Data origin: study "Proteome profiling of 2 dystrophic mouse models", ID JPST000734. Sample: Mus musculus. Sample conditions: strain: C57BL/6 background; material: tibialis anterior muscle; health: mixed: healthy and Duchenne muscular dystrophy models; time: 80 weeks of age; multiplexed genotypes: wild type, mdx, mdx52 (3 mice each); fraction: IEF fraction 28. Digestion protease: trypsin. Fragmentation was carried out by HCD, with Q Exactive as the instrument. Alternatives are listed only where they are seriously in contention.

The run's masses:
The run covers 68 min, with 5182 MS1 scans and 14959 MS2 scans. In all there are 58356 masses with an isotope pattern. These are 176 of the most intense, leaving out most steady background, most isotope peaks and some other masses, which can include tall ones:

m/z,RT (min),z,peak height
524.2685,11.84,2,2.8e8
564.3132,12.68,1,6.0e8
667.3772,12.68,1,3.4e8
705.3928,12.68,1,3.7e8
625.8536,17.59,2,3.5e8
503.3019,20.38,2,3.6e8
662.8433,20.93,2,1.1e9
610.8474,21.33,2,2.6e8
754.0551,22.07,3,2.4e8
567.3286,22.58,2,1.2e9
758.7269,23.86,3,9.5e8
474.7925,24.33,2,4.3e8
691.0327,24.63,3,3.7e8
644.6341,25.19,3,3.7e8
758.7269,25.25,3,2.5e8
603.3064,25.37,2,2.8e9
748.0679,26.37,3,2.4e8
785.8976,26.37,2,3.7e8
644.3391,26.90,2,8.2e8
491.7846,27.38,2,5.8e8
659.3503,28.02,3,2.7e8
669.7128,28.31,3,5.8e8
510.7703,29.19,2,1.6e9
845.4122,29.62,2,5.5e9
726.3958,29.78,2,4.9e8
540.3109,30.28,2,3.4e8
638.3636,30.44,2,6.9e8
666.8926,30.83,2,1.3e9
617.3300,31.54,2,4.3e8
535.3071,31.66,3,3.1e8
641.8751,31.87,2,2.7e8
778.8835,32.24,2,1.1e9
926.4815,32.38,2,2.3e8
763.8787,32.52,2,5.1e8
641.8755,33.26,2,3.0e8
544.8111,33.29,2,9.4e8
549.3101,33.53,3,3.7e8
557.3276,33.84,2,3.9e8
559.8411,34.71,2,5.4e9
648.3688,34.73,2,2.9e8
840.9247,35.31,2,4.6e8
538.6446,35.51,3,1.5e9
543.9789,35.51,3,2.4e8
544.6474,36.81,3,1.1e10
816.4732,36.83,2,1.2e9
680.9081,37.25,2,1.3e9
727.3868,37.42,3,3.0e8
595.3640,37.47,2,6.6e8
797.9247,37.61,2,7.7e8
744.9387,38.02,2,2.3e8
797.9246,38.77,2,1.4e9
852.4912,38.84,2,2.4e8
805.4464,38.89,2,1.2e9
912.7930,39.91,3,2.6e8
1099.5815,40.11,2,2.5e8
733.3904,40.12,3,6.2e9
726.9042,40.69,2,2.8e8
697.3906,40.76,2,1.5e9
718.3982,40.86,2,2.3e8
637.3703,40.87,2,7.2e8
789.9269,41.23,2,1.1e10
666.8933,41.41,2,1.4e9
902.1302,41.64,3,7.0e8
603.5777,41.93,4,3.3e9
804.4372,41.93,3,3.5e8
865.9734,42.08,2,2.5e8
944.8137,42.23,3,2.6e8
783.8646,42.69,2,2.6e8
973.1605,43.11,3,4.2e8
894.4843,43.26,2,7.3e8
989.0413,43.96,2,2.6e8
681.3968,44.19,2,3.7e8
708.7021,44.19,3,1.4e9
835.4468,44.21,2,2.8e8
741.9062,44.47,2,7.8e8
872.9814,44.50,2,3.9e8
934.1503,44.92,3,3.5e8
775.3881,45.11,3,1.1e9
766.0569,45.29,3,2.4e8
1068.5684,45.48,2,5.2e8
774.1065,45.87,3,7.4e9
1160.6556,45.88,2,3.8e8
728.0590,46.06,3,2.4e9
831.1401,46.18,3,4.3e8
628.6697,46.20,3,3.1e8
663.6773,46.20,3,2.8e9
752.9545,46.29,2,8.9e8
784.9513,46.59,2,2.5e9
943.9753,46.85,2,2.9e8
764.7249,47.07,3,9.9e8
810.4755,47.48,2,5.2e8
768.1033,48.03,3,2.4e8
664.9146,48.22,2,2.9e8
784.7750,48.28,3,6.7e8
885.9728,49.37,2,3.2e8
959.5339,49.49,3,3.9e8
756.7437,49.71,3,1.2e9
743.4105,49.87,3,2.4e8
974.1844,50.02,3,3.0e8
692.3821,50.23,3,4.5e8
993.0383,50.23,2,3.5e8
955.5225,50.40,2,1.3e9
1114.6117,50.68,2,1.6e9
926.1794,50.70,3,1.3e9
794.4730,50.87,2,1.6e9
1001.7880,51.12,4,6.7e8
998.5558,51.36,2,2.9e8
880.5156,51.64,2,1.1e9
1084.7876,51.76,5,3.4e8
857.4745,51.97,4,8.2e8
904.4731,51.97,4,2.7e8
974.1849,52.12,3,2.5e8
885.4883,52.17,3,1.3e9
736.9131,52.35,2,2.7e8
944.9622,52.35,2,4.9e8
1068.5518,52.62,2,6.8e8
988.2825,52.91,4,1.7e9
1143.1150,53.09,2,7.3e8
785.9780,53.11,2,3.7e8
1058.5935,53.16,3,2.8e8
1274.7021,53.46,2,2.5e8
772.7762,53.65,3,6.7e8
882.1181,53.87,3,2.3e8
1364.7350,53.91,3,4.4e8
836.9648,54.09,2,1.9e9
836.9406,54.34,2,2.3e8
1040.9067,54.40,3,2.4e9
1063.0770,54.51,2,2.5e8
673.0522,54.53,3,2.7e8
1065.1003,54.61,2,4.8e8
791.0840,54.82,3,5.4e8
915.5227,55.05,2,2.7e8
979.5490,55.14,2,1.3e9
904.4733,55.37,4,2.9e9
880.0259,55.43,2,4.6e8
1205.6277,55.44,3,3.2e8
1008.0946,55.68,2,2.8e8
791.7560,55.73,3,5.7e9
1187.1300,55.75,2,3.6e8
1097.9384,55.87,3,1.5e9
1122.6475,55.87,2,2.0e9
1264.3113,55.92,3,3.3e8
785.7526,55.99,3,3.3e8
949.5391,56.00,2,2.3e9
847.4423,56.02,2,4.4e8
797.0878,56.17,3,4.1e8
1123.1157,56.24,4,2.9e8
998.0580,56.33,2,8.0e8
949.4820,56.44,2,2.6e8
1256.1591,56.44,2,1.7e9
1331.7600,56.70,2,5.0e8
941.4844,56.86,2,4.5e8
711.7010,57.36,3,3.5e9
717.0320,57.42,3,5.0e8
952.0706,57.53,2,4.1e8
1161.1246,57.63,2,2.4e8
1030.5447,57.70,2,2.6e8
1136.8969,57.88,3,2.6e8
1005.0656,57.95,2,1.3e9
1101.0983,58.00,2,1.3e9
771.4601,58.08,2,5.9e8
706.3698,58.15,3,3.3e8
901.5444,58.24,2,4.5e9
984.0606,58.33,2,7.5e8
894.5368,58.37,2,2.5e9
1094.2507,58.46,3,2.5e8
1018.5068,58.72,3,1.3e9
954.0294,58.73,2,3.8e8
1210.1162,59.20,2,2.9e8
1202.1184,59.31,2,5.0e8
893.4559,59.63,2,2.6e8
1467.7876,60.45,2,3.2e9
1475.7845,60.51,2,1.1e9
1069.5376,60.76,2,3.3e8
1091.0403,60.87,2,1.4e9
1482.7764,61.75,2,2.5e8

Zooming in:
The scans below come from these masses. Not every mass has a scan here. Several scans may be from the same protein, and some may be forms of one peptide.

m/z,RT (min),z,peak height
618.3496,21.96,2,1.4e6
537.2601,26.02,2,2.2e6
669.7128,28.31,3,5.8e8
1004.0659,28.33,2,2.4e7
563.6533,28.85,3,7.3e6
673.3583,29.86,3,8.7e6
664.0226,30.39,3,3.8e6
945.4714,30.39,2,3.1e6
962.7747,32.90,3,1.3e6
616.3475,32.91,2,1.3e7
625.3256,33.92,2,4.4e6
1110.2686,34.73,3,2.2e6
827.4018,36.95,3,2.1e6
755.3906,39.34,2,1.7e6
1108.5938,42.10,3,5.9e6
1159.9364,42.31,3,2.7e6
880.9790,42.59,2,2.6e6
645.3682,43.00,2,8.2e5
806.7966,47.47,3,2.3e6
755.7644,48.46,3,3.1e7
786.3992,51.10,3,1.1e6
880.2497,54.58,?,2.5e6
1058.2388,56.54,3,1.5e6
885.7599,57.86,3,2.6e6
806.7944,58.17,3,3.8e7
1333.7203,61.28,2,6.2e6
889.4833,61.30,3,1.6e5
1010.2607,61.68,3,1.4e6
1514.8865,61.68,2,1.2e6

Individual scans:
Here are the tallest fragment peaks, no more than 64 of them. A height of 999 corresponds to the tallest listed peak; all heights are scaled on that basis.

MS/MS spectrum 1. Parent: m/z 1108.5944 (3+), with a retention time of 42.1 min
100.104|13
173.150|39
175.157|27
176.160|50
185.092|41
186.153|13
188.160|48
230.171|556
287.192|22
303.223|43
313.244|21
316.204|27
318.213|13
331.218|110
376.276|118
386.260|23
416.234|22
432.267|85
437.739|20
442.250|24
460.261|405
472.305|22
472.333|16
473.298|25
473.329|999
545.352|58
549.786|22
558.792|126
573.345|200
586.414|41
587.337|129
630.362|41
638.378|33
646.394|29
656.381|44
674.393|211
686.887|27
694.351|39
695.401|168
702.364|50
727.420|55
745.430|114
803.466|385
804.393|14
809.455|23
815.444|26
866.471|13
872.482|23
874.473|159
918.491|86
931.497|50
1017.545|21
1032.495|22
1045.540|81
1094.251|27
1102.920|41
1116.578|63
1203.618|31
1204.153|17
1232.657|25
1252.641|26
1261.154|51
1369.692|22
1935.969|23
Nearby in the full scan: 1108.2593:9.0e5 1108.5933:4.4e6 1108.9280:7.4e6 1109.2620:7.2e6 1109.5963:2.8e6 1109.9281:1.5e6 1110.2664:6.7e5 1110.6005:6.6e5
Annotation: y_1 +K(+229.16) (376.276), y_2 +P (473.329), y_3 +I (586.414), y_5 +GC(+57.02) (803.466), y_6 +N(+0.98) (918.491), y_7²⁺ +K(+229.16) (638.378), y_8²⁺ +N (695.401), y_10²⁺ +ID (809.455), b_1 +(+229.16)-T (331.218), b_2 +E (460.261), b_3 +I (573.345), b_4 +T (674.393), b_5 +A (745.430), b_6 +E (874.473), b_7 +G (931.497), b_8 +N (1045.540), b_9 +A (1116.578), b_20²⁺ (1261.154), b_22²⁺ +GC(+57.02) (1369.692), y_8-NH3²⁺ (686.887), b_2-H2O (442.250), b_4-H2O (656.381), b_5-H2O (727.420), b_20-NH3²⁺ (1252.641), a_1 (303.223), a_2 (432.267), a_3 (545.352), a_4 (646.394), a_8 (1017.545), precursor-NH3³⁺ (1102.920), internal NK(+229.16) (472.305), internal DNK(+229.16) (587.337), internal DNK(+229.16)N(+0.98) (702.364), tag ion (230.171)
Leading candidate: (+229.16)-TEITAEGNASTTTTVIDNK(+229.16)N(+0.98)GC(+57.02)IPK(+229.16) (very strong, 99%)
Source protein: Triadin (Trdn, E9Q9K5)

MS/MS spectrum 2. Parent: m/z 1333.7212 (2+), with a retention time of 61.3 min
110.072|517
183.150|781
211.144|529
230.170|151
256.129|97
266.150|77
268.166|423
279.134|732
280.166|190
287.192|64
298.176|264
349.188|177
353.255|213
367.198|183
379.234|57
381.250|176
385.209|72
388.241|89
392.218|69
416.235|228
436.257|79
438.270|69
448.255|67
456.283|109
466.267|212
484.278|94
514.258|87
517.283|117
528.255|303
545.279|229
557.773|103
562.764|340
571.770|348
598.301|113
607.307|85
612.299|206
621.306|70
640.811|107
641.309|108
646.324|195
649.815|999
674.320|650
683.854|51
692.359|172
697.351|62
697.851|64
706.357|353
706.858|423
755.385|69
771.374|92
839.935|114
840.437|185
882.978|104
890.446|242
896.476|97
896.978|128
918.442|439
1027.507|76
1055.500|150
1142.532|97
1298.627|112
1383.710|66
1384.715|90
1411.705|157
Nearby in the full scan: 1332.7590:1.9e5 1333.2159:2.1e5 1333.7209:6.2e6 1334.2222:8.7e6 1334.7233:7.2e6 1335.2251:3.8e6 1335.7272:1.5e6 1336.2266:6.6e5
Annotation: y_2 +PY (279.134), y_3 +I (392.218), b_1 +(+229.16)-G (287.192), b_2 +E (416.235), b_3 +E (545.279), b_4 +E (674.320), b_5 +P (771.374), b_6 +F (918.442), b_7 +H (1055.500), b_8 +S (1142.532), b_10 +VG (1298.627), b_11 +L (1411.705), b_11²⁺ (706.357), b_14²⁺ +PIG (839.935), b_15²⁺ +L (896.476), b_11-H2O²⁺ (697.351), a_2 (388.241), a_3 (517.283), a_4 (646.324), a_6 (890.446), a_7 (1027.507), a_11 (1383.710), internal GLP (268.166), internal PLS-H2O (280.166), internal PLS (298.176), internal GLPI (381.250), internal PLSS (385.209), internal PLSSV (484.278), imm. H (110.072), tag ion (230.170), b_11-H2O²⁺ isotope (697.851), b_11²⁺ isotope (706.858), b_14²⁺ isotope (840.437), b_15²⁺ isotope (896.978), a_11 isotope (1384.715)
Leading candidate: (+229.16)-GEEEPFHSVGLPIGLPLSSVIPY (very strong, 99%)
Source protein: Myomesin 2 (Myom2, Q14BI5)

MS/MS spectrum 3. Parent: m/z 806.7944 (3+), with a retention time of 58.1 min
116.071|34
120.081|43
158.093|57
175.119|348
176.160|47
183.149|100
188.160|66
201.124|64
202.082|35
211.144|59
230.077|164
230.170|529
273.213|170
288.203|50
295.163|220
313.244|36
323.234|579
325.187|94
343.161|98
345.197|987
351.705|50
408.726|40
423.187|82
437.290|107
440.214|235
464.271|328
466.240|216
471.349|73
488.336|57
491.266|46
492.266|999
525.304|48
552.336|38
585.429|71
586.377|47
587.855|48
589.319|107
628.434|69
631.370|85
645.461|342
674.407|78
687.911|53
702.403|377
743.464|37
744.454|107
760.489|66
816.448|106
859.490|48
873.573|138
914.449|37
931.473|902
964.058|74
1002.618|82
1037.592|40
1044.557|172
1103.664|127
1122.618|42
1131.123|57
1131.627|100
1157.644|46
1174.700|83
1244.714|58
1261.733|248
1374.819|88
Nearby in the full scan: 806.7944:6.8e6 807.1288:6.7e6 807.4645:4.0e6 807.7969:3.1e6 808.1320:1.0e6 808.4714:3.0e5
Annotation: y_1 +R (175.119), y_2 +I (288.203), y_3 +K(+229.16) (645.461), y_3²⁺ (323.234), y_4 +D (760.489), y_5 +L (873.573), y_5²⁺ (437.290), y_6 +E (1002.618), y_7 +T (1103.664), y_7²⁺ (552.336), y_8 +A (1174.700), y_8²⁺ (587.855), y_9 +S (1261.733), y_9²⁺ (631.370), y_10 +L (1374.819), y_10²⁺ (687.911), y_11²⁺ +L (744.454), y_15²⁺ (964.058), y_16²⁺ +F (1037.592), b_1 +(+229.16)-D (345.197), b_2 +F (492.266), b_3 +P (589.319), b_4 +L (702.403), b_5 +N (816.448), b_6 +D (931.473), b_7 +L (1044.557), b_8 +L (1157.644), y_1-NH3 (158.093), y_3-NH3 (628.434), y_4-NH3 (743.464), y_9-NH3 (1244.714), b_6-NH3 (914.449), a_2 (464.271), a_4 (674.407), internal PL-CO (183.149), internal LS (201.124), internal ND-CO (202.082), internal PL (211.144), internal ND (230.077), internal PLN (325.187), internal LND (343.161), internal PLND (440.214), internal K(+229.16)I (471.349), internal LDK(+229.16) (586.377), imm. F (120.081), tag ion (230.170)
Leading candidate: (+229.16)-DFPLNDLLSATELDK(+229.16)IR (very strong, 99%)
Source protein: Cytoplasmic dynein 1 heavy chain 1 (Dync1h1, Q9JHU4)

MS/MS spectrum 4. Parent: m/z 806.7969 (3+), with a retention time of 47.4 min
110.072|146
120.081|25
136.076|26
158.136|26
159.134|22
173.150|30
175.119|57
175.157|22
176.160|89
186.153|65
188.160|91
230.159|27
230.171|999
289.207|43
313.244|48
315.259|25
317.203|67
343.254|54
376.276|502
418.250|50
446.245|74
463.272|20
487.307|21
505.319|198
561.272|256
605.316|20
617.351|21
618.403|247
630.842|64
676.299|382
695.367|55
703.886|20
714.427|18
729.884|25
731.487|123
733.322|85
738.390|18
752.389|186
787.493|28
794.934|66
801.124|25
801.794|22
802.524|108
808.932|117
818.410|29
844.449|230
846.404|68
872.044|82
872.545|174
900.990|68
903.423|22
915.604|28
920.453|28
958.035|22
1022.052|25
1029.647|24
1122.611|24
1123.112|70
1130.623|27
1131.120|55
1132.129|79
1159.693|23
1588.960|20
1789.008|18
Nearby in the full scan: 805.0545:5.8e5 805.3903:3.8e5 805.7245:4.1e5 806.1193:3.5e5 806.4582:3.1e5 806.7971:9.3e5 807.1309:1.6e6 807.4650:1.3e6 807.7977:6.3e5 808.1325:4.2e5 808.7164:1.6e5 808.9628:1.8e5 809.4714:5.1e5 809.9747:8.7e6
Annotation: y_1 +K(+229.16) (376.276), y_2 +E (505.319), y_3 +L (618.403), y_4 +I (731.487), y_5 +A (802.524), y_6 +L (915.604), y_7 +N (1029.647), y_12²⁺ (872.044), b_1 +(+229.16)-S (317.203), b_2 +E (446.245), b_3 +D (561.272), b_4 +D (676.299), b_5 +G (733.322), b_6 +I (846.404), b_7 +G (903.423), b_8²⁺ +K(+229.16) (630.842), b_9²⁺ +E (695.367), b_10²⁺ +N (752.389), b_11²⁺ +L (808.932), b_12²⁺ +A (844.449), b_13²⁺ +I (900.990), b_15²⁺ +LE (1022.052), y_2-H2O (487.307), a_1 (289.207), a_2 (418.250), a_6 (818.410), precursor-NH3³⁺ (801.124), tag ion (230.171)
Leading candidate: (+229.16)-SEDDGIGK(+229.16)ENLAILEK(+229.16) (very strong, 99%)
Source protein: Ubiquitin-conjugating enzyme E2 Q1 (Ube2q1, Q7TSS2)

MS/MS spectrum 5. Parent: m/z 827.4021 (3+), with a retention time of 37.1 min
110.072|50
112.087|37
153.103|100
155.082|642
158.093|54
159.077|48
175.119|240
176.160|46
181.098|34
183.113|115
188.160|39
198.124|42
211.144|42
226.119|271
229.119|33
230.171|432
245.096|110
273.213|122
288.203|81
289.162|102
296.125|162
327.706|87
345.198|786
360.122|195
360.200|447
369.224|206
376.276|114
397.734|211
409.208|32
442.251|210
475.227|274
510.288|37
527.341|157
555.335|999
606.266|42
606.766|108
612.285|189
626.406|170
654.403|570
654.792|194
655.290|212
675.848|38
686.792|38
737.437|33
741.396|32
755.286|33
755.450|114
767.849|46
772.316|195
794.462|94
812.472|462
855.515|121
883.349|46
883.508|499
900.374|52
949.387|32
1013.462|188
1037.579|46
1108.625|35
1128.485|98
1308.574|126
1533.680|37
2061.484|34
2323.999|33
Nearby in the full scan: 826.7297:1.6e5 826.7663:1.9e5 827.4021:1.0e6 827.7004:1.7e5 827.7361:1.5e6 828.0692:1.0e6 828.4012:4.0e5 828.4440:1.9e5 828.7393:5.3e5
Annotation: y_1 +R (175.119), y_2 +N (289.162), y_3 +A (360.200), y_4 +D (475.227), y_5 +H (612.285), y_6 +C(+57.02) (772.316), y_7 +Q (900.374), y_8 +L (1013.462), y_9 +D (1128.485), y_11²⁺ +PM(+15.99) (686.792), b_1 +(+229.16)-D (345.198), b_2 +P (442.251), b_3 +L (555.335), b_4 +V (654.403), b_5 +T (755.450), b_6 +G (812.472), b_7 +A (883.508), b_9 +PG (1037.579), b_10 +A (1108.625), y_1-NH3 (158.093), y_6-NH3 (755.286), y_7-NH3 (883.349), y_11-CH4SO (1308.574), y_11-CH4SO²⁺ (654.792), y_14-CH4SO (1533.680), b_5-H2O (737.437), b_6-H2O (794.462), a_3 (527.341), a_4 (626.406), a_7 (855.515), internal PG (155.082), internal TG (159.077), internal PL (211.144), internal GAP (226.119), internal DL (229.119), internal PM(+15.99) (245.096), internal PM(+15.99)D (360.122), imm. H (110.072), imm. R-NH3 (112.087), tag ion (230.171), y_11-CH4SO²⁺ isotope (655.290)
Leading candidate: (+229.16)-DPLVTGAPGAPM(+15.99)DLQC(+57.02)HDANR (strong, 85%); or (+229.16)-DPLVTGAPGAP(+15.99)MDLQC(+57.02)HDANR (very weak, 15%)
The fragments leave the site open.
Source protein: Myomesin 2 (Myom2, Q14BI5)

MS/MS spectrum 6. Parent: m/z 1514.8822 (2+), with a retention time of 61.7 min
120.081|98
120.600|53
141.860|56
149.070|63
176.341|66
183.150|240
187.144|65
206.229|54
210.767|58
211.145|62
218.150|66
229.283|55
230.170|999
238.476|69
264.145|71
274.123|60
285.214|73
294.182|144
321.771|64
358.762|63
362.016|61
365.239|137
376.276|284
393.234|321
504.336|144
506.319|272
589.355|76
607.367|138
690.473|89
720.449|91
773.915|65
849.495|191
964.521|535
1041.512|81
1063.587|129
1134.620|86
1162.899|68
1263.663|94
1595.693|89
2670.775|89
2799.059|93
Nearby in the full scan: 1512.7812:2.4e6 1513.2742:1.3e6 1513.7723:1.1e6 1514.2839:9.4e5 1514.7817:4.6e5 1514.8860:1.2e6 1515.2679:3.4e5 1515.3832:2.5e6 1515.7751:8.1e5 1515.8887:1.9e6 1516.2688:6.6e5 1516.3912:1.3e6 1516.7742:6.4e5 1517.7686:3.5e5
Annotation: y_1 +K(+229.16) (376.276), y_2 +Q (504.336), b_1 +(+229.16)-Y (393.234), b_2 +L (506.319), b_3 +T (607.367), b_4 +L (720.449), b_5 +E (849.495), b_6 +D (964.521), b_7 +V (1063.587), b_8 +A (1134.620), b_9 +E (1263.663), b_3-H2O (589.355), a_1 (365.239), internal PL-CO (183.150), internal PL (211.145), tag ion (230.170)
Leading candidate: (+229.16)-YLTLEDVAELVQPSPLTLLTVQK(+229.16) (very strong, 99%)
Source protein: Tripeptidyl-peptidase 1 (Tpp1, O89023)

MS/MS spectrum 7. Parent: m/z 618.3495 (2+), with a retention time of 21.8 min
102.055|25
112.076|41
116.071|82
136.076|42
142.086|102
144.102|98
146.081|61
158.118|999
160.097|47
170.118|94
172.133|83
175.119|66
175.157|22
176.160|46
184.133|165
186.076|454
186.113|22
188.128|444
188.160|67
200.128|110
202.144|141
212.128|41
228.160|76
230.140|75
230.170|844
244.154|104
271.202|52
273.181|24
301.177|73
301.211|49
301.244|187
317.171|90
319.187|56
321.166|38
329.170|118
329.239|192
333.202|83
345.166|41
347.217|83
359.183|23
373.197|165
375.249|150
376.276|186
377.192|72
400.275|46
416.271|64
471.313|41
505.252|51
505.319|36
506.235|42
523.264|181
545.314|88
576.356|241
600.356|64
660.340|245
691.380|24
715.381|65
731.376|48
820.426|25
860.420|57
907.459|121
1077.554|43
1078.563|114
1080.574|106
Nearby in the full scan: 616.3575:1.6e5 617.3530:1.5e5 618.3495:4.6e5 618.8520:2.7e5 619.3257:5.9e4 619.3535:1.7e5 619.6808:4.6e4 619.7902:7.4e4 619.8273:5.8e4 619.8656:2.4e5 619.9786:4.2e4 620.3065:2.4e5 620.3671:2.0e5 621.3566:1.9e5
Annotation: y_1 +K(+229.16) (376.276), y_2 +E (505.319), y_3 +A (576.356), y_4 +D (691.380), y_5 +E (820.426), y_6 +S (907.459), b_1 +(+229.16)-V (329.239), b_2 +S (416.271), b_3 +E (545.314), b_4 +D (660.340), b_5 +A (731.376), b_6 +E (860.420), a_1 (301.244), imm. E (102.055), tag ion (230.170)
Leading candidate: (+229.16)-VSEDAEK(+229.16) (very strong, 99%)
Source protein: HIG1 domain family member 1B (Higd1b, Q99JY6)

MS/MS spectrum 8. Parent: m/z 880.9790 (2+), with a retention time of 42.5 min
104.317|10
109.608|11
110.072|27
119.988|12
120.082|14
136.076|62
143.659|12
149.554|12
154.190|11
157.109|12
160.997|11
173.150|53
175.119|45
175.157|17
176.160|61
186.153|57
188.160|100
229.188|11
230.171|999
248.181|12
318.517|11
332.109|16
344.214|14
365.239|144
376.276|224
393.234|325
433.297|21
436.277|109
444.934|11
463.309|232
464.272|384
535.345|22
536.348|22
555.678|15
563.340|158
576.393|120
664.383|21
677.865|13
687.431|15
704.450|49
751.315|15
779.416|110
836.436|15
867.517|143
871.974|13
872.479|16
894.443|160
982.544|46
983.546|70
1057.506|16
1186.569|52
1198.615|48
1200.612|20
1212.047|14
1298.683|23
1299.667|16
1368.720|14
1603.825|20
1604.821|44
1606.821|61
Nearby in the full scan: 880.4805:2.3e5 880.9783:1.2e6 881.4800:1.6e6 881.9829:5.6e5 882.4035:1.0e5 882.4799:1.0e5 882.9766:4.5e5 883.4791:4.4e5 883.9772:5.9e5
Annotation: y_1 +K(+229.16) (376.276), y_2 +S (463.309), y_3 +L (576.393), y_4 +Q (704.450), y_5 +Y (867.517), y_6 +D (982.544), y_8 +TD (1198.615), y_10 +AV (1368.720), b_1 +(+229.16)-Y (393.234), b_2 +A (464.272), b_3 +V (563.340), b_4 +T (664.383), b_5 +D (779.416), b_6 +D (894.443), b_7 +Y (1057.506), y_4-NH3 (687.431), a_1 (365.239), a_2 (436.277), a_3 (535.345), precursor-H2O²⁺ (871.974), internal TDD (332.109), imm. Y (136.076), tag ion (230.171), precursor-H2O²⁺ isotope (872.479)
Leading candidate: (+229.16)-YAVTDDYQLSK(+229.16) (very strong, 99%)
Source protein: MAP kinase-activated protein kinase 3 (Mapkapk3, Q3UMW7)

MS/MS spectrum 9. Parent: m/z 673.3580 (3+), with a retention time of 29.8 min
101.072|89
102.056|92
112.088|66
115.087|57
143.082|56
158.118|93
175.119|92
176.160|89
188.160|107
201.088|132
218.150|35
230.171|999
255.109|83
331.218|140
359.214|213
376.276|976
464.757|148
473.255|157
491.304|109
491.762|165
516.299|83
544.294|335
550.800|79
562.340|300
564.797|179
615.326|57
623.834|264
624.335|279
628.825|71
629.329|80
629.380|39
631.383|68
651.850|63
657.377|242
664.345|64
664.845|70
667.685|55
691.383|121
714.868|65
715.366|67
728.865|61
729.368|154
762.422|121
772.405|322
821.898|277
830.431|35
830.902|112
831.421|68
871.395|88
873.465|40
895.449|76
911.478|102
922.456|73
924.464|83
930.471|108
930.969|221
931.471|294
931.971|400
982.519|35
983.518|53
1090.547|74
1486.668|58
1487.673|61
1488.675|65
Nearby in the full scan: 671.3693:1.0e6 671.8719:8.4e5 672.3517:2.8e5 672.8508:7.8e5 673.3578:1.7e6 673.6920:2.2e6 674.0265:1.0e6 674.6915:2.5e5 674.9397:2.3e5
Annotation: y_1 +K(+229.16) (376.276), y_2 +D (491.304), y_3 +A (562.340), y_4 +E (691.383), y_5 +A (762.422), y_9²⁺ (623.834), y_13²⁺ (830.431), b_1 +(+229.16)-E (359.214), b_2 +N (473.255), b_3 +A (544.294), b_4 +I (657.377), b_5 +D (772.405), b_6²⁺ +R (464.757), b_8²⁺ +AE (564.797), b_9²⁺ +Q (628.825), b_10²⁺ +A (664.345), b_11²⁺ +E (728.865), b_13²⁺ +AD (821.898), y_9-NH3²⁺ (615.326), b_6-NH3 (911.478), b_7-NH3 (982.519), b_7-NH3²⁺ (491.762), a_1 (331.218), a_3 (516.299), a_4 (629.380), precursor-NH3³⁺ (667.685), internal AE (201.088), imm. Q (101.072), imm. E (102.056), imm. R-NH3 (112.088), tag ion (230.171), y_9²⁺ isotope (624.335), b_9²⁺ isotope (629.329), b_10²⁺ isotope (664.845)
Leading candidate: (+229.16)-ENAIDRAEQAEADK(+229.16) (weak, 50%); or (+229.16)-ENALDRAEQAEADK(+229.16) (weak, 50%)
I/L variants: identical fragment masses.
Source protein: Tropomyosin beta chain (Tpm2, P58774) (or a close relative)

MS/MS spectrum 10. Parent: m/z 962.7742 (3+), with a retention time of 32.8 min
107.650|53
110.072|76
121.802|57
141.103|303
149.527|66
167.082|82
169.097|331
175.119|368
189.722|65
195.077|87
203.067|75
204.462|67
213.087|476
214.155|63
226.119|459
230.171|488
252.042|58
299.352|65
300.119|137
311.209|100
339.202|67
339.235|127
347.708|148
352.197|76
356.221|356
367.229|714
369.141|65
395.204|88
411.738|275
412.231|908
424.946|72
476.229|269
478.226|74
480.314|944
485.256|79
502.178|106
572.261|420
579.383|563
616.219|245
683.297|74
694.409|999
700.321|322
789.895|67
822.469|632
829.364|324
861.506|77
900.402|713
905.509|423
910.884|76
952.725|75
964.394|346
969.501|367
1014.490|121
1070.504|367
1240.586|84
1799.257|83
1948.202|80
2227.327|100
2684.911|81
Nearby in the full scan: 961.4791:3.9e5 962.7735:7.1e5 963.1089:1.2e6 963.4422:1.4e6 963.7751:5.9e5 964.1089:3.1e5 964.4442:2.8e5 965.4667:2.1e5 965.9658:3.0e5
Annotation: y_1 +R (175.119), y_4 +PGM(+15.99) (476.229), y_8 (964.394), y_17²⁺ (910.884), b_1 +(+229.16)-H (367.229), b_2 +L (480.314), b_3 +V (579.383), b_4 +D (694.409), b_4²⁺ (347.708), b_5 +Q (822.469), b_5²⁺ (411.738), b_6 +M(+15.99) (969.501), b_6²⁺ (485.256), y_4-CH4SO (412.231), y_5-CH4SO (572.261), y_6-CH4SO (700.321), y_7-CH4SO (829.364), y_8-CH4SO (900.402), y_10-CH4SO (1070.504), b_6-CH4SO (905.509), a_1 (339.235), internal PA-CO (141.103), internal PA (169.097), internal DS (203.067), internal PD (213.087), internal PAG (226.119), internal PDS (300.119), internal PAGL (339.202), internal PDSSD (502.178), internal PDSSDN (616.219), imm. H (110.072), tag ion (230.171)
Leading candidate: (+229.16)-HLVDQM(+15.99)PDSSDNPAGLAEQC(+57.02)PGM(+15.99)R (strong, 85%); or anything else (very weak, 15%)
Source protein: Cyclin-dependent kinase inhibitor 1B (Cdkn1b, P46414)

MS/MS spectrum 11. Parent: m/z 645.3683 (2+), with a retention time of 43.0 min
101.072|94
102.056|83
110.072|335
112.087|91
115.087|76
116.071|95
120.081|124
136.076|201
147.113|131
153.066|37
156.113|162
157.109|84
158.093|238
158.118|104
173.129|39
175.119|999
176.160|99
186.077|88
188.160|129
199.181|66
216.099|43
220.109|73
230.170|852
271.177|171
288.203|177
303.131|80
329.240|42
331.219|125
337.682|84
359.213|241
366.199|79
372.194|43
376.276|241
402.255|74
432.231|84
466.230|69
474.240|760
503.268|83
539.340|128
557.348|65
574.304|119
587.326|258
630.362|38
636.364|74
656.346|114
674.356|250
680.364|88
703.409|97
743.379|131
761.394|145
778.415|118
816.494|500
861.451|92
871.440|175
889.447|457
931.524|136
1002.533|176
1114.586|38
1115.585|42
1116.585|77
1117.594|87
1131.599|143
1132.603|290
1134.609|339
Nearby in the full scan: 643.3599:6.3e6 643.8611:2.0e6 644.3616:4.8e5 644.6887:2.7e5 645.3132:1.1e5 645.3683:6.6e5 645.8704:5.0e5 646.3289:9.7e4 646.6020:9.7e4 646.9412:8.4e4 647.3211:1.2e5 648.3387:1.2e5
Annotation: y_1 +R (175.119), y_2 +L (288.203), y_6 (703.409), y_7 +L (816.494), y_8 +D (931.524), b_1 +(+229.16)-E (359.213), b_2 +D (474.240), b_3 +L (587.326), b_4 +S (674.356), b_5 +S (761.394), b_6 +Q (889.447), b_7 +L (1002.533), y_1-H2O (157.109), y_1-NH3 (158.093), y_2-NH3 (271.177), b_4-H2O (656.346), b_5-H2O (743.379), b_6-H2O (871.440), a_1 (331.219), a_6 (861.451), precursor-H2O²⁺ (636.364), internal SQ (216.099), internal SSQ (303.131), imm. Q (101.072), imm. E (102.056), imm. R-NH3 (112.087), tag ion (230.170)
Leading candidate: (+229.16)-EDLSSQLLR (very strong, 99%)
Source protein: Golgin subfamily A member 1 (Golga1, Q9CW79)

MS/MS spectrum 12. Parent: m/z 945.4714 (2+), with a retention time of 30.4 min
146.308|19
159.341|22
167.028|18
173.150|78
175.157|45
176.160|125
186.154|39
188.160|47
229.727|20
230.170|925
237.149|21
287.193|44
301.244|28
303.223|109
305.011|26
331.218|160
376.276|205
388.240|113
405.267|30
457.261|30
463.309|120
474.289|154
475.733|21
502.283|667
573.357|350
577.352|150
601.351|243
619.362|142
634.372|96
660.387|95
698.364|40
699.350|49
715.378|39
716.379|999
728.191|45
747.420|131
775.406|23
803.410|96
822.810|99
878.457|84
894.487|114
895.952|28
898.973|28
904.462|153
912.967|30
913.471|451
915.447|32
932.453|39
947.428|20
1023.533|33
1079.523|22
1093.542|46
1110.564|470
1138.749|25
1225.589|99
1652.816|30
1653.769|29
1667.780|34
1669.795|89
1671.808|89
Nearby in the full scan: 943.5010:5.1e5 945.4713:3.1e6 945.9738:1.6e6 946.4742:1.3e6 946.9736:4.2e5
Annotation: y_1 +K(+229.16) (376.276), y_2 +S (463.309), y_3 +N (577.352), b_1 +(+229.16)-T (331.218), b_2 +G (388.240), b_3 +N (502.283), b_4 +V (601.351), b_5 +N(+0.98) (716.379), b_6 +S (803.410), b_7 +E (932.453), b_8 +F (1079.523), y_4-CH4SO (660.387), y_5-CH4SO (747.420), y_6-CH4SO (894.487), y_7-CH4SO (1023.533), y_8-CH4SO (1110.564), y_9-CH4SO (1225.589), b_5-H2O (698.364), b_5-NH3 (699.350), a_1 (303.223), a_3 (474.289), a_4 (573.357), a_7 (904.462), precursor-CH4SO²⁺ (913.471), tag ion (230.170)
Leading candidate: (+229.16)-TGNVN(+0.98)SEFSM(+15.99)NSK(+229.16) (very strong, 99%)
Source protein: Myosin light chain kinase 2, skeletal/cardiac muscle (Mylk2, Q8VCR8)

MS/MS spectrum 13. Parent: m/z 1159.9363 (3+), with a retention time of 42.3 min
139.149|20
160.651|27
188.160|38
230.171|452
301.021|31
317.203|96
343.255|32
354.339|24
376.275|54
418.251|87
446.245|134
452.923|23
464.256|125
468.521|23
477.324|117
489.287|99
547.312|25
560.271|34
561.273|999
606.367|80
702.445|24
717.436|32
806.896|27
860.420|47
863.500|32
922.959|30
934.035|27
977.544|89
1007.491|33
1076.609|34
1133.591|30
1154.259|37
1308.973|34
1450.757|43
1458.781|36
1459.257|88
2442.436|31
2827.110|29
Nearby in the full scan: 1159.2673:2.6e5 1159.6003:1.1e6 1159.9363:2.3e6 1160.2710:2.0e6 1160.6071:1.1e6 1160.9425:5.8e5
Annotation: y_1 +K(+229.16) (376.275), y_2 +T (477.324), y_3 +E (606.367), y_6 +GSL (863.500), y_7 +N (977.544), y_8 +V (1076.609), y_9²⁺ +K(+229.16) (717.436), y_24²⁺ (1458.781), b_1 +(+229.16)-S (317.203), b_2 +E (446.245), b_3 +N(+0.98) (561.273), b_6 +GLE (860.420), b_7 +F (1007.491), a_2 (418.251), tag ion (230.171)
Leading candidate: (+229.16)-SEN(+0.98)GLEFTSSGSANTETTK(+229.16)VNGSLETK(+229.16) with an M+1 precursor (strong, 85%); or anything else (very weak, 15%)
Source protein: Non-selective voltage-gated ion channel VDAC1 (Vdac1, Q60932)

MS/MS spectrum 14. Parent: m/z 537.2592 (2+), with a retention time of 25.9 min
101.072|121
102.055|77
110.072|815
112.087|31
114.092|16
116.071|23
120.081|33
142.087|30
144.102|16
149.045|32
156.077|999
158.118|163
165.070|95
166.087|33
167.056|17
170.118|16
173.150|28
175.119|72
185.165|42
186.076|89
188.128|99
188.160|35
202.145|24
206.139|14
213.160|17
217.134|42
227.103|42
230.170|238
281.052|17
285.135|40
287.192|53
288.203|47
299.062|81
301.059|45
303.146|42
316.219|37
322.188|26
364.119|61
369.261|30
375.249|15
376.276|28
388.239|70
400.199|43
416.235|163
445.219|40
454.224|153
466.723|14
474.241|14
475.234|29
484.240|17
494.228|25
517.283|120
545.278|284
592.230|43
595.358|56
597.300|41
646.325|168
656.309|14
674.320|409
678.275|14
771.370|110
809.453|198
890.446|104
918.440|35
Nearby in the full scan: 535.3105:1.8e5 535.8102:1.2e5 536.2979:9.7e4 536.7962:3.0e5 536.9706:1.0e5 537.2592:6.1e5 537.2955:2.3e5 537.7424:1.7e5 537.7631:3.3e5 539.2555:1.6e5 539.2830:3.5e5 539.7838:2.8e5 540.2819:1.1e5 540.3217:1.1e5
Relative to scan 2, the neutral mass is about 1592.92 Da lighter. The peaks in common include scan 2's b_1, b_2, b_3, b_4, b_5 and b_6.
Annotation: y_1 +H (156.077), y_2 +F (303.146), y_3 +P (400.199), b_1 +(+229.16)-G (287.192), b_2 +E (416.235), b_3 +E (545.278), b_4 +E (674.320), b_5 +P (771.370), b_6 +F (918.440), y_2-H2O (285.135), b_4-H2O (656.309), a_2 (388.239), a_3 (517.283), a_4 (646.325), a_6 (890.446), internal EP (227.103), imm. E (102.055), imm. H (110.072), imm. F (120.081), tag ion (230.170)
Leading candidate: (+229.16)-GEEEPFH (very strong, 98%)
Source protein: Myomesin 2 (Myom2, Q14BI5)

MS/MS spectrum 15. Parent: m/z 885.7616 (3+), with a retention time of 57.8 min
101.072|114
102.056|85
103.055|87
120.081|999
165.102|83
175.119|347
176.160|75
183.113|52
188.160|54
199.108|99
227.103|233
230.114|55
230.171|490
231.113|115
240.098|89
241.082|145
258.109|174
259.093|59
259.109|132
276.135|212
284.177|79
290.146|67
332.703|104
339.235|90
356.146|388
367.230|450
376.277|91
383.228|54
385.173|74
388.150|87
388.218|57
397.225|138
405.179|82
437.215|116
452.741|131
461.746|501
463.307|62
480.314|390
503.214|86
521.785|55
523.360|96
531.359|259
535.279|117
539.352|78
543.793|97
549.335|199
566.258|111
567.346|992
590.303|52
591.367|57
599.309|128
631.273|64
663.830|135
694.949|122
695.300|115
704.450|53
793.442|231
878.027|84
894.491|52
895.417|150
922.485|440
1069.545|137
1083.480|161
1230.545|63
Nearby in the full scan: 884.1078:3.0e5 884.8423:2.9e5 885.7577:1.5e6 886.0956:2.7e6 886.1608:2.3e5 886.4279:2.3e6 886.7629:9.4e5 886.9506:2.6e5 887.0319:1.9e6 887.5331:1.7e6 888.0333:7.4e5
Annotation: y_1 +R (175.119), y_2 +D (290.146), y_3 +F (437.215), y_4 +E (566.258), y_5 +E (695.300), y_7 +SI (895.417), y_9 +GM (1083.480), y_10 +F (1230.545), b_1 +(+229.16)-H (367.230), b_2 +L (480.314), b_3 +S (567.346), b_3²⁺ (284.177), b_4²⁺ +P (332.703), b_5 +E (793.442), b_5²⁺ (397.225), b_6 +E (922.485), b_6²⁺ (461.746), b_7 +F (1069.545), b_7²⁺ (535.279), b_8²⁺ +Q (599.309), b_9²⁺ +E (663.830), b_3-H2O (549.335), b_5-H2O²⁺ (388.218), b_6-H2O²⁺ (452.741), b_8-H2O²⁺ (590.303), a_1 (339.235), a_3 (539.352), a_6 (894.491), internal PE-CO (199.108), internal PE (227.103), internal QE-CO (230.114), internal QE-H2O (240.098), internal EE-H2O (241.082), internal QE (258.109), internal EE (259.093), internal FQ (276.135), internal PEE (356.146), internal EFQ (405.179), internal PEEF (503.214), internal PEEFQ (631.273), imm. Q (101.072), imm. E (102.056), imm. F (120.081), tag ion (230.171)
Leading candidate: (+229.16)-HLSPEEFQEVFGMSIEEFDR (very strong, 99%)
Source protein: Actin-binding LIM protein 2 (Ablim2, Q8BL65)

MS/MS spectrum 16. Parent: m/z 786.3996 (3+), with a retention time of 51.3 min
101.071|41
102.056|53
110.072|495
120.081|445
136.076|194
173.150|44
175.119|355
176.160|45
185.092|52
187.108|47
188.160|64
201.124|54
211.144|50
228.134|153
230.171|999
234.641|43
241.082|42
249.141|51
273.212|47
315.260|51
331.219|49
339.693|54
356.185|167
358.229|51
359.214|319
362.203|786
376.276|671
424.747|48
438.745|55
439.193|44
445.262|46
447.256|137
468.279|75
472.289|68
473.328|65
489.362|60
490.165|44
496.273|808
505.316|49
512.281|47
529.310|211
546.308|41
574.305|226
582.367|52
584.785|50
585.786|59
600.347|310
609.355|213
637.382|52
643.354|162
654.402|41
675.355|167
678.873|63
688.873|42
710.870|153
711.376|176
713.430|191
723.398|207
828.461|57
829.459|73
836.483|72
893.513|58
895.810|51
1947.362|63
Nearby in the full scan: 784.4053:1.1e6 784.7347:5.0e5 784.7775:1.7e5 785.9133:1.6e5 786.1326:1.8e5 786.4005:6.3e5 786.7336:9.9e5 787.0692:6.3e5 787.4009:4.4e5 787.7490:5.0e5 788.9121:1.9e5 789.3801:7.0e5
Annotation: y_1 +R (175.119), y_4 +PSI (472.289), y_5 +G (529.310), y_6 +A (600.347), y_7 +I (713.430), y_8 +D (828.461), b_1 +(+229.16)-E (359.214), b_2 +H (496.273), b_3 +I (609.355), b_4 +N (723.398), b_4²⁺ (362.203), b_5 +L (836.483), b_6 +G (893.513), b_6²⁺ (447.256), b_8²⁺ +C(+57.02)D (584.785), y_4-NH3²⁺ (228.134), y_5-NH3 (512.281), b_6-NH3²⁺ (438.745), a_1 (331.219), a_2 (468.279), internal PS (185.092), internal SI (201.124), imm. E (102.056), imm. H (110.072), imm. F (120.081), tag ion (230.171)
Leading candidate: (+229.16)-EHINLGC(+57.02)DVDFDIAGPSIR (very strong, 99%)
Source protein: Non-selective voltage-gated ion channel VDAC1 (Vdac1, Q60932)

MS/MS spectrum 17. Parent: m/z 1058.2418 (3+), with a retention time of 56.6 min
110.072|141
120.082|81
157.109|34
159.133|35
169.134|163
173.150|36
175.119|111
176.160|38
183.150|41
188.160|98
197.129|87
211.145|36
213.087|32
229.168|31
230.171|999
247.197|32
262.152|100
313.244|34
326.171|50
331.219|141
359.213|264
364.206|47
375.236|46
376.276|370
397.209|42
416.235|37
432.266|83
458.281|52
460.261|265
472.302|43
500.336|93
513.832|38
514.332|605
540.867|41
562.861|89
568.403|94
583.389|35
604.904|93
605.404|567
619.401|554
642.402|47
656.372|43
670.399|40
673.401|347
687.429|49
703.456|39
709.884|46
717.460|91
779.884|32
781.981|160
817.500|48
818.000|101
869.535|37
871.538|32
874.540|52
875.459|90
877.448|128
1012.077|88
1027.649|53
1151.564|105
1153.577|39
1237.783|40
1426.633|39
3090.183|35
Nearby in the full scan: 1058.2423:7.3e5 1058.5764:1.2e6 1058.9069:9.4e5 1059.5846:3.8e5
Annotation: y_1 +R (175.119), y_2 +S (262.152), y_3 +I (375.236), y_6 +QGL (673.401), y_8 +SD (875.459), y_10 +FE (1151.564), y_12 +C(+57.02)D (1426.633), b_1 +(+229.16)-E (359.213), b_2 +T (460.261), b_4 +PL (670.399), b_5 +K(+229.16) (1027.649), b_5²⁺ (514.332), b_6²⁺ +P (562.861), b_7 +I (1237.783), b_7²⁺ (619.401), b_9²⁺ +PV (717.460), b_10²⁺ +E (781.981), b_11²⁺ +A (817.500), y_1-H2O (157.109), y_6-NH3 (656.372), a_1 (331.219), a_2 (432.266), a_4 (642.402), internal PV-CO (169.134), internal PL-CO (183.150), internal PV (197.129), internal PL (211.145), internal PVE (326.171), internal PVEA (397.209), internal PLK(+229.16) (568.403), imm. F (120.082), tag ion (230.171)
Leading candidate: (+229.16)-ETPLK(+229.16)PIPVEALC(+57.02)DFESDQGLISR (very strong, 99%)
Source protein: Periplakin (Ppl, Q9R269)

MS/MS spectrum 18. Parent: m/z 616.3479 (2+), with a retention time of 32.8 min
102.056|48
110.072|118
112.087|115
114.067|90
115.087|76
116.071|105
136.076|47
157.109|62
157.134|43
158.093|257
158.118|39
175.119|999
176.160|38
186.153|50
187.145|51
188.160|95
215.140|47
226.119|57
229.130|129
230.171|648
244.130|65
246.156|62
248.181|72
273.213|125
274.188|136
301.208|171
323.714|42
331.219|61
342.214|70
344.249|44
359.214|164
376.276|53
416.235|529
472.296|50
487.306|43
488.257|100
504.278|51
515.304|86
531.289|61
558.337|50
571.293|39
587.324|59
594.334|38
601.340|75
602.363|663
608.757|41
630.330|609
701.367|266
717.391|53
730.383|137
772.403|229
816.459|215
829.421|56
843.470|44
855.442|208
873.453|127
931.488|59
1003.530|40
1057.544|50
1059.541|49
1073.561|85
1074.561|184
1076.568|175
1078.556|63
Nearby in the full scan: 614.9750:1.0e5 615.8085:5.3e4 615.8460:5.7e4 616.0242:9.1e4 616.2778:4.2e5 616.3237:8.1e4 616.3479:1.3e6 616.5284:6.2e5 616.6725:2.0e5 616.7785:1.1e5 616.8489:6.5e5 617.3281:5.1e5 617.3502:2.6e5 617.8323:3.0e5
Annotation: y_1 +R (175.119), y_2 +A (246.156), y_6 (602.363), y_7 +D (717.391), y_8 +V (816.459), y_9 +D (931.488), b_1 +(+229.16)-A (301.208), b_2 +D (416.235), b_3 +V (515.304), b_4 +D (630.330), b_5 +A (701.367), b_6 +A (772.403), b_7 +T (873.453), y_1-H2O (157.109), y_1-NH3 (158.093), y_2-NH3 (229.130), y_3-NH3 (342.214), b_7-H2O (855.442), a_1 (273.213), a_3 (487.306), internal TL-CO (187.145), internal TL (215.140), internal AAT-H2O (226.119), internal AAT (244.130), imm. R-NH3 (112.087), tag ion (230.171)
Leading candidate: (+229.16)-ADVDAATLAR (very strong, 99%)
Source protein: Desmin (Des, P31001)

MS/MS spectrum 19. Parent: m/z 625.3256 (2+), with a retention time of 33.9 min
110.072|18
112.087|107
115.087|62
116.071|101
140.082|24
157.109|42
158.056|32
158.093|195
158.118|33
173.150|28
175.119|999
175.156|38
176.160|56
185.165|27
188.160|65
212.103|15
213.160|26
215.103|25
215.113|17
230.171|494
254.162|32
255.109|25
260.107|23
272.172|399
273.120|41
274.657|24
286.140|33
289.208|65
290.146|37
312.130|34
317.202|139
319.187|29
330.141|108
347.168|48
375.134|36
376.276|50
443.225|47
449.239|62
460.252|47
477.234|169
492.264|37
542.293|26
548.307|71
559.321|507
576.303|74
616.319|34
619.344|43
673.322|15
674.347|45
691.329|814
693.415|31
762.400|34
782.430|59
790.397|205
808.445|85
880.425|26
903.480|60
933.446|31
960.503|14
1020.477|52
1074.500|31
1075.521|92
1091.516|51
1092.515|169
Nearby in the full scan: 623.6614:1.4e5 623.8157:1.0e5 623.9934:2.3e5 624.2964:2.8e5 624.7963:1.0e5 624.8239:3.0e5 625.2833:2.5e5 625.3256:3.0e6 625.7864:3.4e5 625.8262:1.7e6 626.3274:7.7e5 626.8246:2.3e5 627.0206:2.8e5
Annotation: y_1 +R (175.119), y_2 +D (290.146), y_3 +G (347.168), y_4 +L (460.252), y_5 +V (559.321), y_6 +D (674.347), y_8 +C(+57.02)V (933.446), b_1 +(+229.16)-S (317.202), b_2 +C(+57.02) (477.234), b_3 +V (576.303), b_4 +D (691.329), b_5 +V (790.397), b_6 +L (903.480), b_7 +G (960.503), b_8 +D (1075.521), y_1-H2O (157.109), y_1-NH3 (158.093), y_2-NH3 (273.120), y_3-NH3 (330.141), y_4-NH3 (443.225), y_5-NH3 (542.293), b_4-H2O (673.322), a_1 (289.208), a_2 (449.239), a_3 (548.307), a_5 (762.400), precursor-H2O²⁺ (616.319), internal VL-CO (185.165), internal VL (213.160), internal VD (215.103), internal C(+57.02)V (260.107), internal LGD (286.140), internal C(+57.02)VD (375.134), imm. R-NH3 (112.087), tag ion (230.171)
Leading candidate: (+229.16)-SC(+57.02)VDVLGDR (very strong, 99%)
Source protein: Complement component C9 (C9, P06683)

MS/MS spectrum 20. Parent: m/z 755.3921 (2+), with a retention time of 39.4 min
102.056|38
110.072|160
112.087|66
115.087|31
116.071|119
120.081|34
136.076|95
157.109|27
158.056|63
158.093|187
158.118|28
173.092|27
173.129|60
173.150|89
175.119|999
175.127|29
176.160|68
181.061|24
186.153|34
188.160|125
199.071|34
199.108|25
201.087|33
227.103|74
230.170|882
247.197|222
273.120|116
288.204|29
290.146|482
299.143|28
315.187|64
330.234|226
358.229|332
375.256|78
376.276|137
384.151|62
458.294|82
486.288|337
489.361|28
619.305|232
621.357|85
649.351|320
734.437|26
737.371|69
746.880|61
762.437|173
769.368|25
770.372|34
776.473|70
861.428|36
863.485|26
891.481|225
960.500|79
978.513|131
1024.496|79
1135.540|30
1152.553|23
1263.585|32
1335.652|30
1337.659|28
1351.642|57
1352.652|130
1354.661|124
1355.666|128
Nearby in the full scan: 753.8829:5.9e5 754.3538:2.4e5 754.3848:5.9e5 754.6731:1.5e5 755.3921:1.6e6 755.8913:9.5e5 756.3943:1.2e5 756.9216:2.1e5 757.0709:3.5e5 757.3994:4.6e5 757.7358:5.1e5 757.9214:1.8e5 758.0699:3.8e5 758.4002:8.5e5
Annotation: y_1 +R (175.119), y_2 +D (290.146), y_5 +SIE (619.305), y_7 +LQ(+0.98) (861.428), y_8 +Y (1024.496), y_9 +Q (1152.553), b_1 +(+229.16)-Q (358.229), b_2 +Q (486.288), b_3 +Y (649.351), b_4 +L (762.437), b_5 +Q(+0.98) (891.481), b_6 +S (978.513), y_1-H2O (157.109), y_1-NH3 (158.093), y_2-NH3 (273.120), b_6-H2O (960.500), a_1 (330.234), a_2 (458.294), a_3 (621.357), a_4 (734.437), a_5 (863.485), precursor-NH3²⁺ (746.880), imm. E (102.056), imm. R-NH3 (112.087), imm. Y (136.076), tag ion (230.170)
Leading candidate: (+229.16)-QQYLQ(+0.98)SIEDR (very strong, 99%)
Source protein: Succinate dehydrogenase [ubiquinone] iron-sulfur subunit, mitochondrial (Sdhb, Q9CQA3)

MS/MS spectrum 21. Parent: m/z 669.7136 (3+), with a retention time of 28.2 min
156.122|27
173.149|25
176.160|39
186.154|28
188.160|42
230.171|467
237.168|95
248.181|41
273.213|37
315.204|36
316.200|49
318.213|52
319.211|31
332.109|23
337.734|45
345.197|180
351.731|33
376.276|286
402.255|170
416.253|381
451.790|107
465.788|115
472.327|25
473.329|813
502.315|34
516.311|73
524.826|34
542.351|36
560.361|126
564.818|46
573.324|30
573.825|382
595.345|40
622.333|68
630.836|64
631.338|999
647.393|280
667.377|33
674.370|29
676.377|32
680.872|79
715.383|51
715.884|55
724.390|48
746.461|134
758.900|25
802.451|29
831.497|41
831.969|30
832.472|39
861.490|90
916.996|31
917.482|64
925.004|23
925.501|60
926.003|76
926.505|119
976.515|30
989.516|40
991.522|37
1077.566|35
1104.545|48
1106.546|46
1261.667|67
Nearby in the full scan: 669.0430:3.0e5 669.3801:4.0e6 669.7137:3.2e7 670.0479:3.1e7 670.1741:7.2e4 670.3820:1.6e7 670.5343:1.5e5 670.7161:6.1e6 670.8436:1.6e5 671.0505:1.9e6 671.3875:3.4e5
Annotation: y_1 +K(+229.16) (376.276), y_2 +P (473.329), y_2²⁺ (237.168), y_3 +S (560.361), y_4 +S (647.393), y_5 +V (746.461), y_6 +D (861.490), y_7 +D (976.515), y_8 +T (1077.566), y_11²⁺ +K(+229.16)EV (831.969), b_1 +(+229.16)-D (345.197), b_2²⁺ +K(+229.16) (351.731), b_3 +E (831.497), b_3²⁺ (416.253), b_4²⁺ +V (465.788), b_5²⁺ +T (516.311), b_6²⁺ +D (573.825), b_7 +D (1261.667), b_7²⁺ (631.338), b_8²⁺ +V (680.872), b_9²⁺ +S (724.390), y_3-H2O (542.351), b_6-H2O²⁺ (564.818), b_7-H2O²⁺ (622.333), b_9-H2O²⁺ (715.383), b_10-H2O²⁺ (758.900), internal TDD (332.109), tag ion (230.171), b_9-H2O²⁺ isotope (715.884), y_11²⁺ isotope (832.472)
Leading candidate: (+229.16)-DK(+229.16)EVTDDVSSPK(+229.16) (very strong, 99%)
Source protein: Triadin (Trdn, E9Q9K5)

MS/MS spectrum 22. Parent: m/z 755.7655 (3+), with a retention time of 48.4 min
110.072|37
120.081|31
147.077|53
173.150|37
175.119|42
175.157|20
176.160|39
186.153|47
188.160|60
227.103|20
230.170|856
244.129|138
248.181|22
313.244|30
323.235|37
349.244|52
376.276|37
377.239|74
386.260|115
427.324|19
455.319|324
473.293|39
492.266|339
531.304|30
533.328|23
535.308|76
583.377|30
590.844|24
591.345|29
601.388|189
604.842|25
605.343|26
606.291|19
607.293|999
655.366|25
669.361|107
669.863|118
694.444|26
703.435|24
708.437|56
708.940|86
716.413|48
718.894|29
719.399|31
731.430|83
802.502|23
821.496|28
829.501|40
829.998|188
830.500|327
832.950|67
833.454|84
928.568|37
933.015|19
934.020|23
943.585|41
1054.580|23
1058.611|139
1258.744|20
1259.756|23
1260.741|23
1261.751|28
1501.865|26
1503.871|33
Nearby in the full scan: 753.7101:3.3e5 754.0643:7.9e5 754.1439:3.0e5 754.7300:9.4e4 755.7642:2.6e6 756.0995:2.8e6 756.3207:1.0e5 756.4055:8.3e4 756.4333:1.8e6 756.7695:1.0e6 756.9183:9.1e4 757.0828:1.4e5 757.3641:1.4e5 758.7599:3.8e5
Annotation: y_1 +Q (147.077), y_2 +P (244.129), y_3 +K(+229.16) (601.388), y_4 +D (716.413), y_5 +I (829.501), y_6 +V (928.568), y_10²⁺ (829.998), b_1 +(+229.16)-F (377.239), b_2 +D (492.266), b_3 +D (607.293), b_5²⁺ +PK(+229.16) (531.304), b_6²⁺ +F (604.842), b_7²⁺ +E (669.361), b_8²⁺ +V (718.894), b_10²⁺ +ID (832.950), y_2-NH3 (227.103), y_3-H2O (583.377), a_1 (349.244), internal PK(+229.16)-CO (427.324), internal PK(+229.16) (455.319), internal DK(+229.16) (473.293), internal PK(+229.16)FE (731.430), internal PK(+229.16)FEV (830.500), internal PK(+229.16)FEVI (943.585), imm. F (120.081), tag ion (230.170), b_6²⁺ isotope (605.343), b_7²⁺ isotope (669.863), b_8²⁺ isotope (719.399), b_10²⁺ isotope (833.454)
Leading candidate: (+229.16)-FDDPK(+229.16)FEVIDK(+229.16)PQ (very strong, 99%)
Source protein: ATP synthase peripheral stalk subunit F6, mitochondrial (Atp5pf, P97450)

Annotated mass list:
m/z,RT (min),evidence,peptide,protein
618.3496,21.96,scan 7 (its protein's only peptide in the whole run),(+229.16)-VSEDAEK(+229.16),Higd1b (rests on one peptide)
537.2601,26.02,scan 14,(+229.16)-GEEEPFH,Myom2
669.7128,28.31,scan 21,(+229.16)-DK(+229.16)EVTDDVSSPK(+229.16),Trdn
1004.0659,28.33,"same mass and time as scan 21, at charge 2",(+229.16)-DK(+229.16)EVTDDVSSPK(+229.16),Trdn
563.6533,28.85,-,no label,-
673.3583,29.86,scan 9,(+229.16)-ENAIDRAEQAEADK(+229.16) (I or L uncertain),Tpm2 (or a close relative)
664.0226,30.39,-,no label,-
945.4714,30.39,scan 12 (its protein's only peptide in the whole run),(+229.16)-TGNVN(+0.98)SEFSM(+15.99)NSK(+229.16),Mylk2 (rests on one peptide)
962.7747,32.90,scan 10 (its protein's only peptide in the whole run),(+229.16)-HLVDQM(+15.99)PDSSDNPAGLAEQC(+57.02)PGM(+15.99)R,Cdkn1b (rests on one peptide)
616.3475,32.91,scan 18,(+229.16)-ADVDAATLAR,Des
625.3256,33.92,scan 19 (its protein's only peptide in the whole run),(+229.16)-SC(+57.02)VDVLGDR,C9 (rests on one peptide)
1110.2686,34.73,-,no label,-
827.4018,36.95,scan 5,(+229.16)-DPLVTGAPGAPM(+15.99)DLQC(+57.02)HDANR (site uncertain),Myom2
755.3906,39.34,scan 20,(+229.16)-QQYLQ(+0.98)SIEDR,Sdhb
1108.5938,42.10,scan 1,(+229.16)-TEITAEGNASTTTTVIDNK(+229.16)N(+0.98)GC(+57.02)IPK(+229.16),Trdn
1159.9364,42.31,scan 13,(+229.16)-SEN(+0.98)GLEFTSSGSANTETTK(+229.16)VNGSLETK(+229.16) with an M+1 precursor,Vdac1
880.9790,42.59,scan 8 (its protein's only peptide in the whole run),(+229.16)-YAVTDDYQLSK(+229.16),Mapkapk3 (rests on one peptide)
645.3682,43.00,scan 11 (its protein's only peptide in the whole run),(+229.16)-EDLSSQLLR,Golga1 (rests on one peptide)
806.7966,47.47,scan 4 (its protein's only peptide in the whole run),(+229.16)-SEDDGIGK(+229.16)ENLAILEK(+229.16),Ube2q1 (rests on one peptide)
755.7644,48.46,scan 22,(+229.16)-FDDPK(+229.16)FEVIDK(+229.16)PQ,Atp5pf
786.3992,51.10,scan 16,(+229.16)-EHINLGC(+57.02)DVDFDIAGPSIR,Vdac1
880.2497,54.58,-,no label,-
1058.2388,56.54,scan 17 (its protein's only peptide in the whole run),(+229.16)-ETPLK(+229.16)PIPVEALC(+57.02)DFESDQGLISR,Ppl (rests on one peptide)
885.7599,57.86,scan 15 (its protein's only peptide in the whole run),(+229.16)-HLSPEEFQEVFGMSIEEFDR,Ablim2 (rests on one peptide)
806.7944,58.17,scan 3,(+229.16)-DFPLNDLLSATELDK(+229.16)IR,Dync1h1
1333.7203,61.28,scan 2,(+229.16)-GEEEPFHSVGLPIGLPLSSVIPY,Myom2
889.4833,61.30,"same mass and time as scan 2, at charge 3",(+229.16)-GEEEPFHSVGLPIGLPLSSVIPY,Myom2
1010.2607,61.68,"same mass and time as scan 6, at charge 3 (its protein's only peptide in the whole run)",(+229.16)-YLTLEDVAELVQPSPLTLLTVQK(+229.16),Tpp1 (rests on one peptide)
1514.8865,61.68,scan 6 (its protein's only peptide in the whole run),(+229.16)-YLTLEDVAELVQPSPLTLLTVQK(+229.16),Tpp1 (rests on one peptide)

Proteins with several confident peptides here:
- Scans 1 and 21: 2 peptides of Triadin (Trdn, E9Q9K5). These scans cover residues 2-26 and 633-644 of its 693 residues.
- Scans 2, 5 and 14: 3 peptides of Myomesin 2 (Myom2, Q14BI5). These scans cover residues 251-273 and 376-396 of its 1463 residues.
- Scans 13 and 16: 2 peptides of Non-selective voltage-gated ion channel VDAC1 (Vdac1, Q60932). These scans cover residues 48-74 and 134-152 of its 296 residues.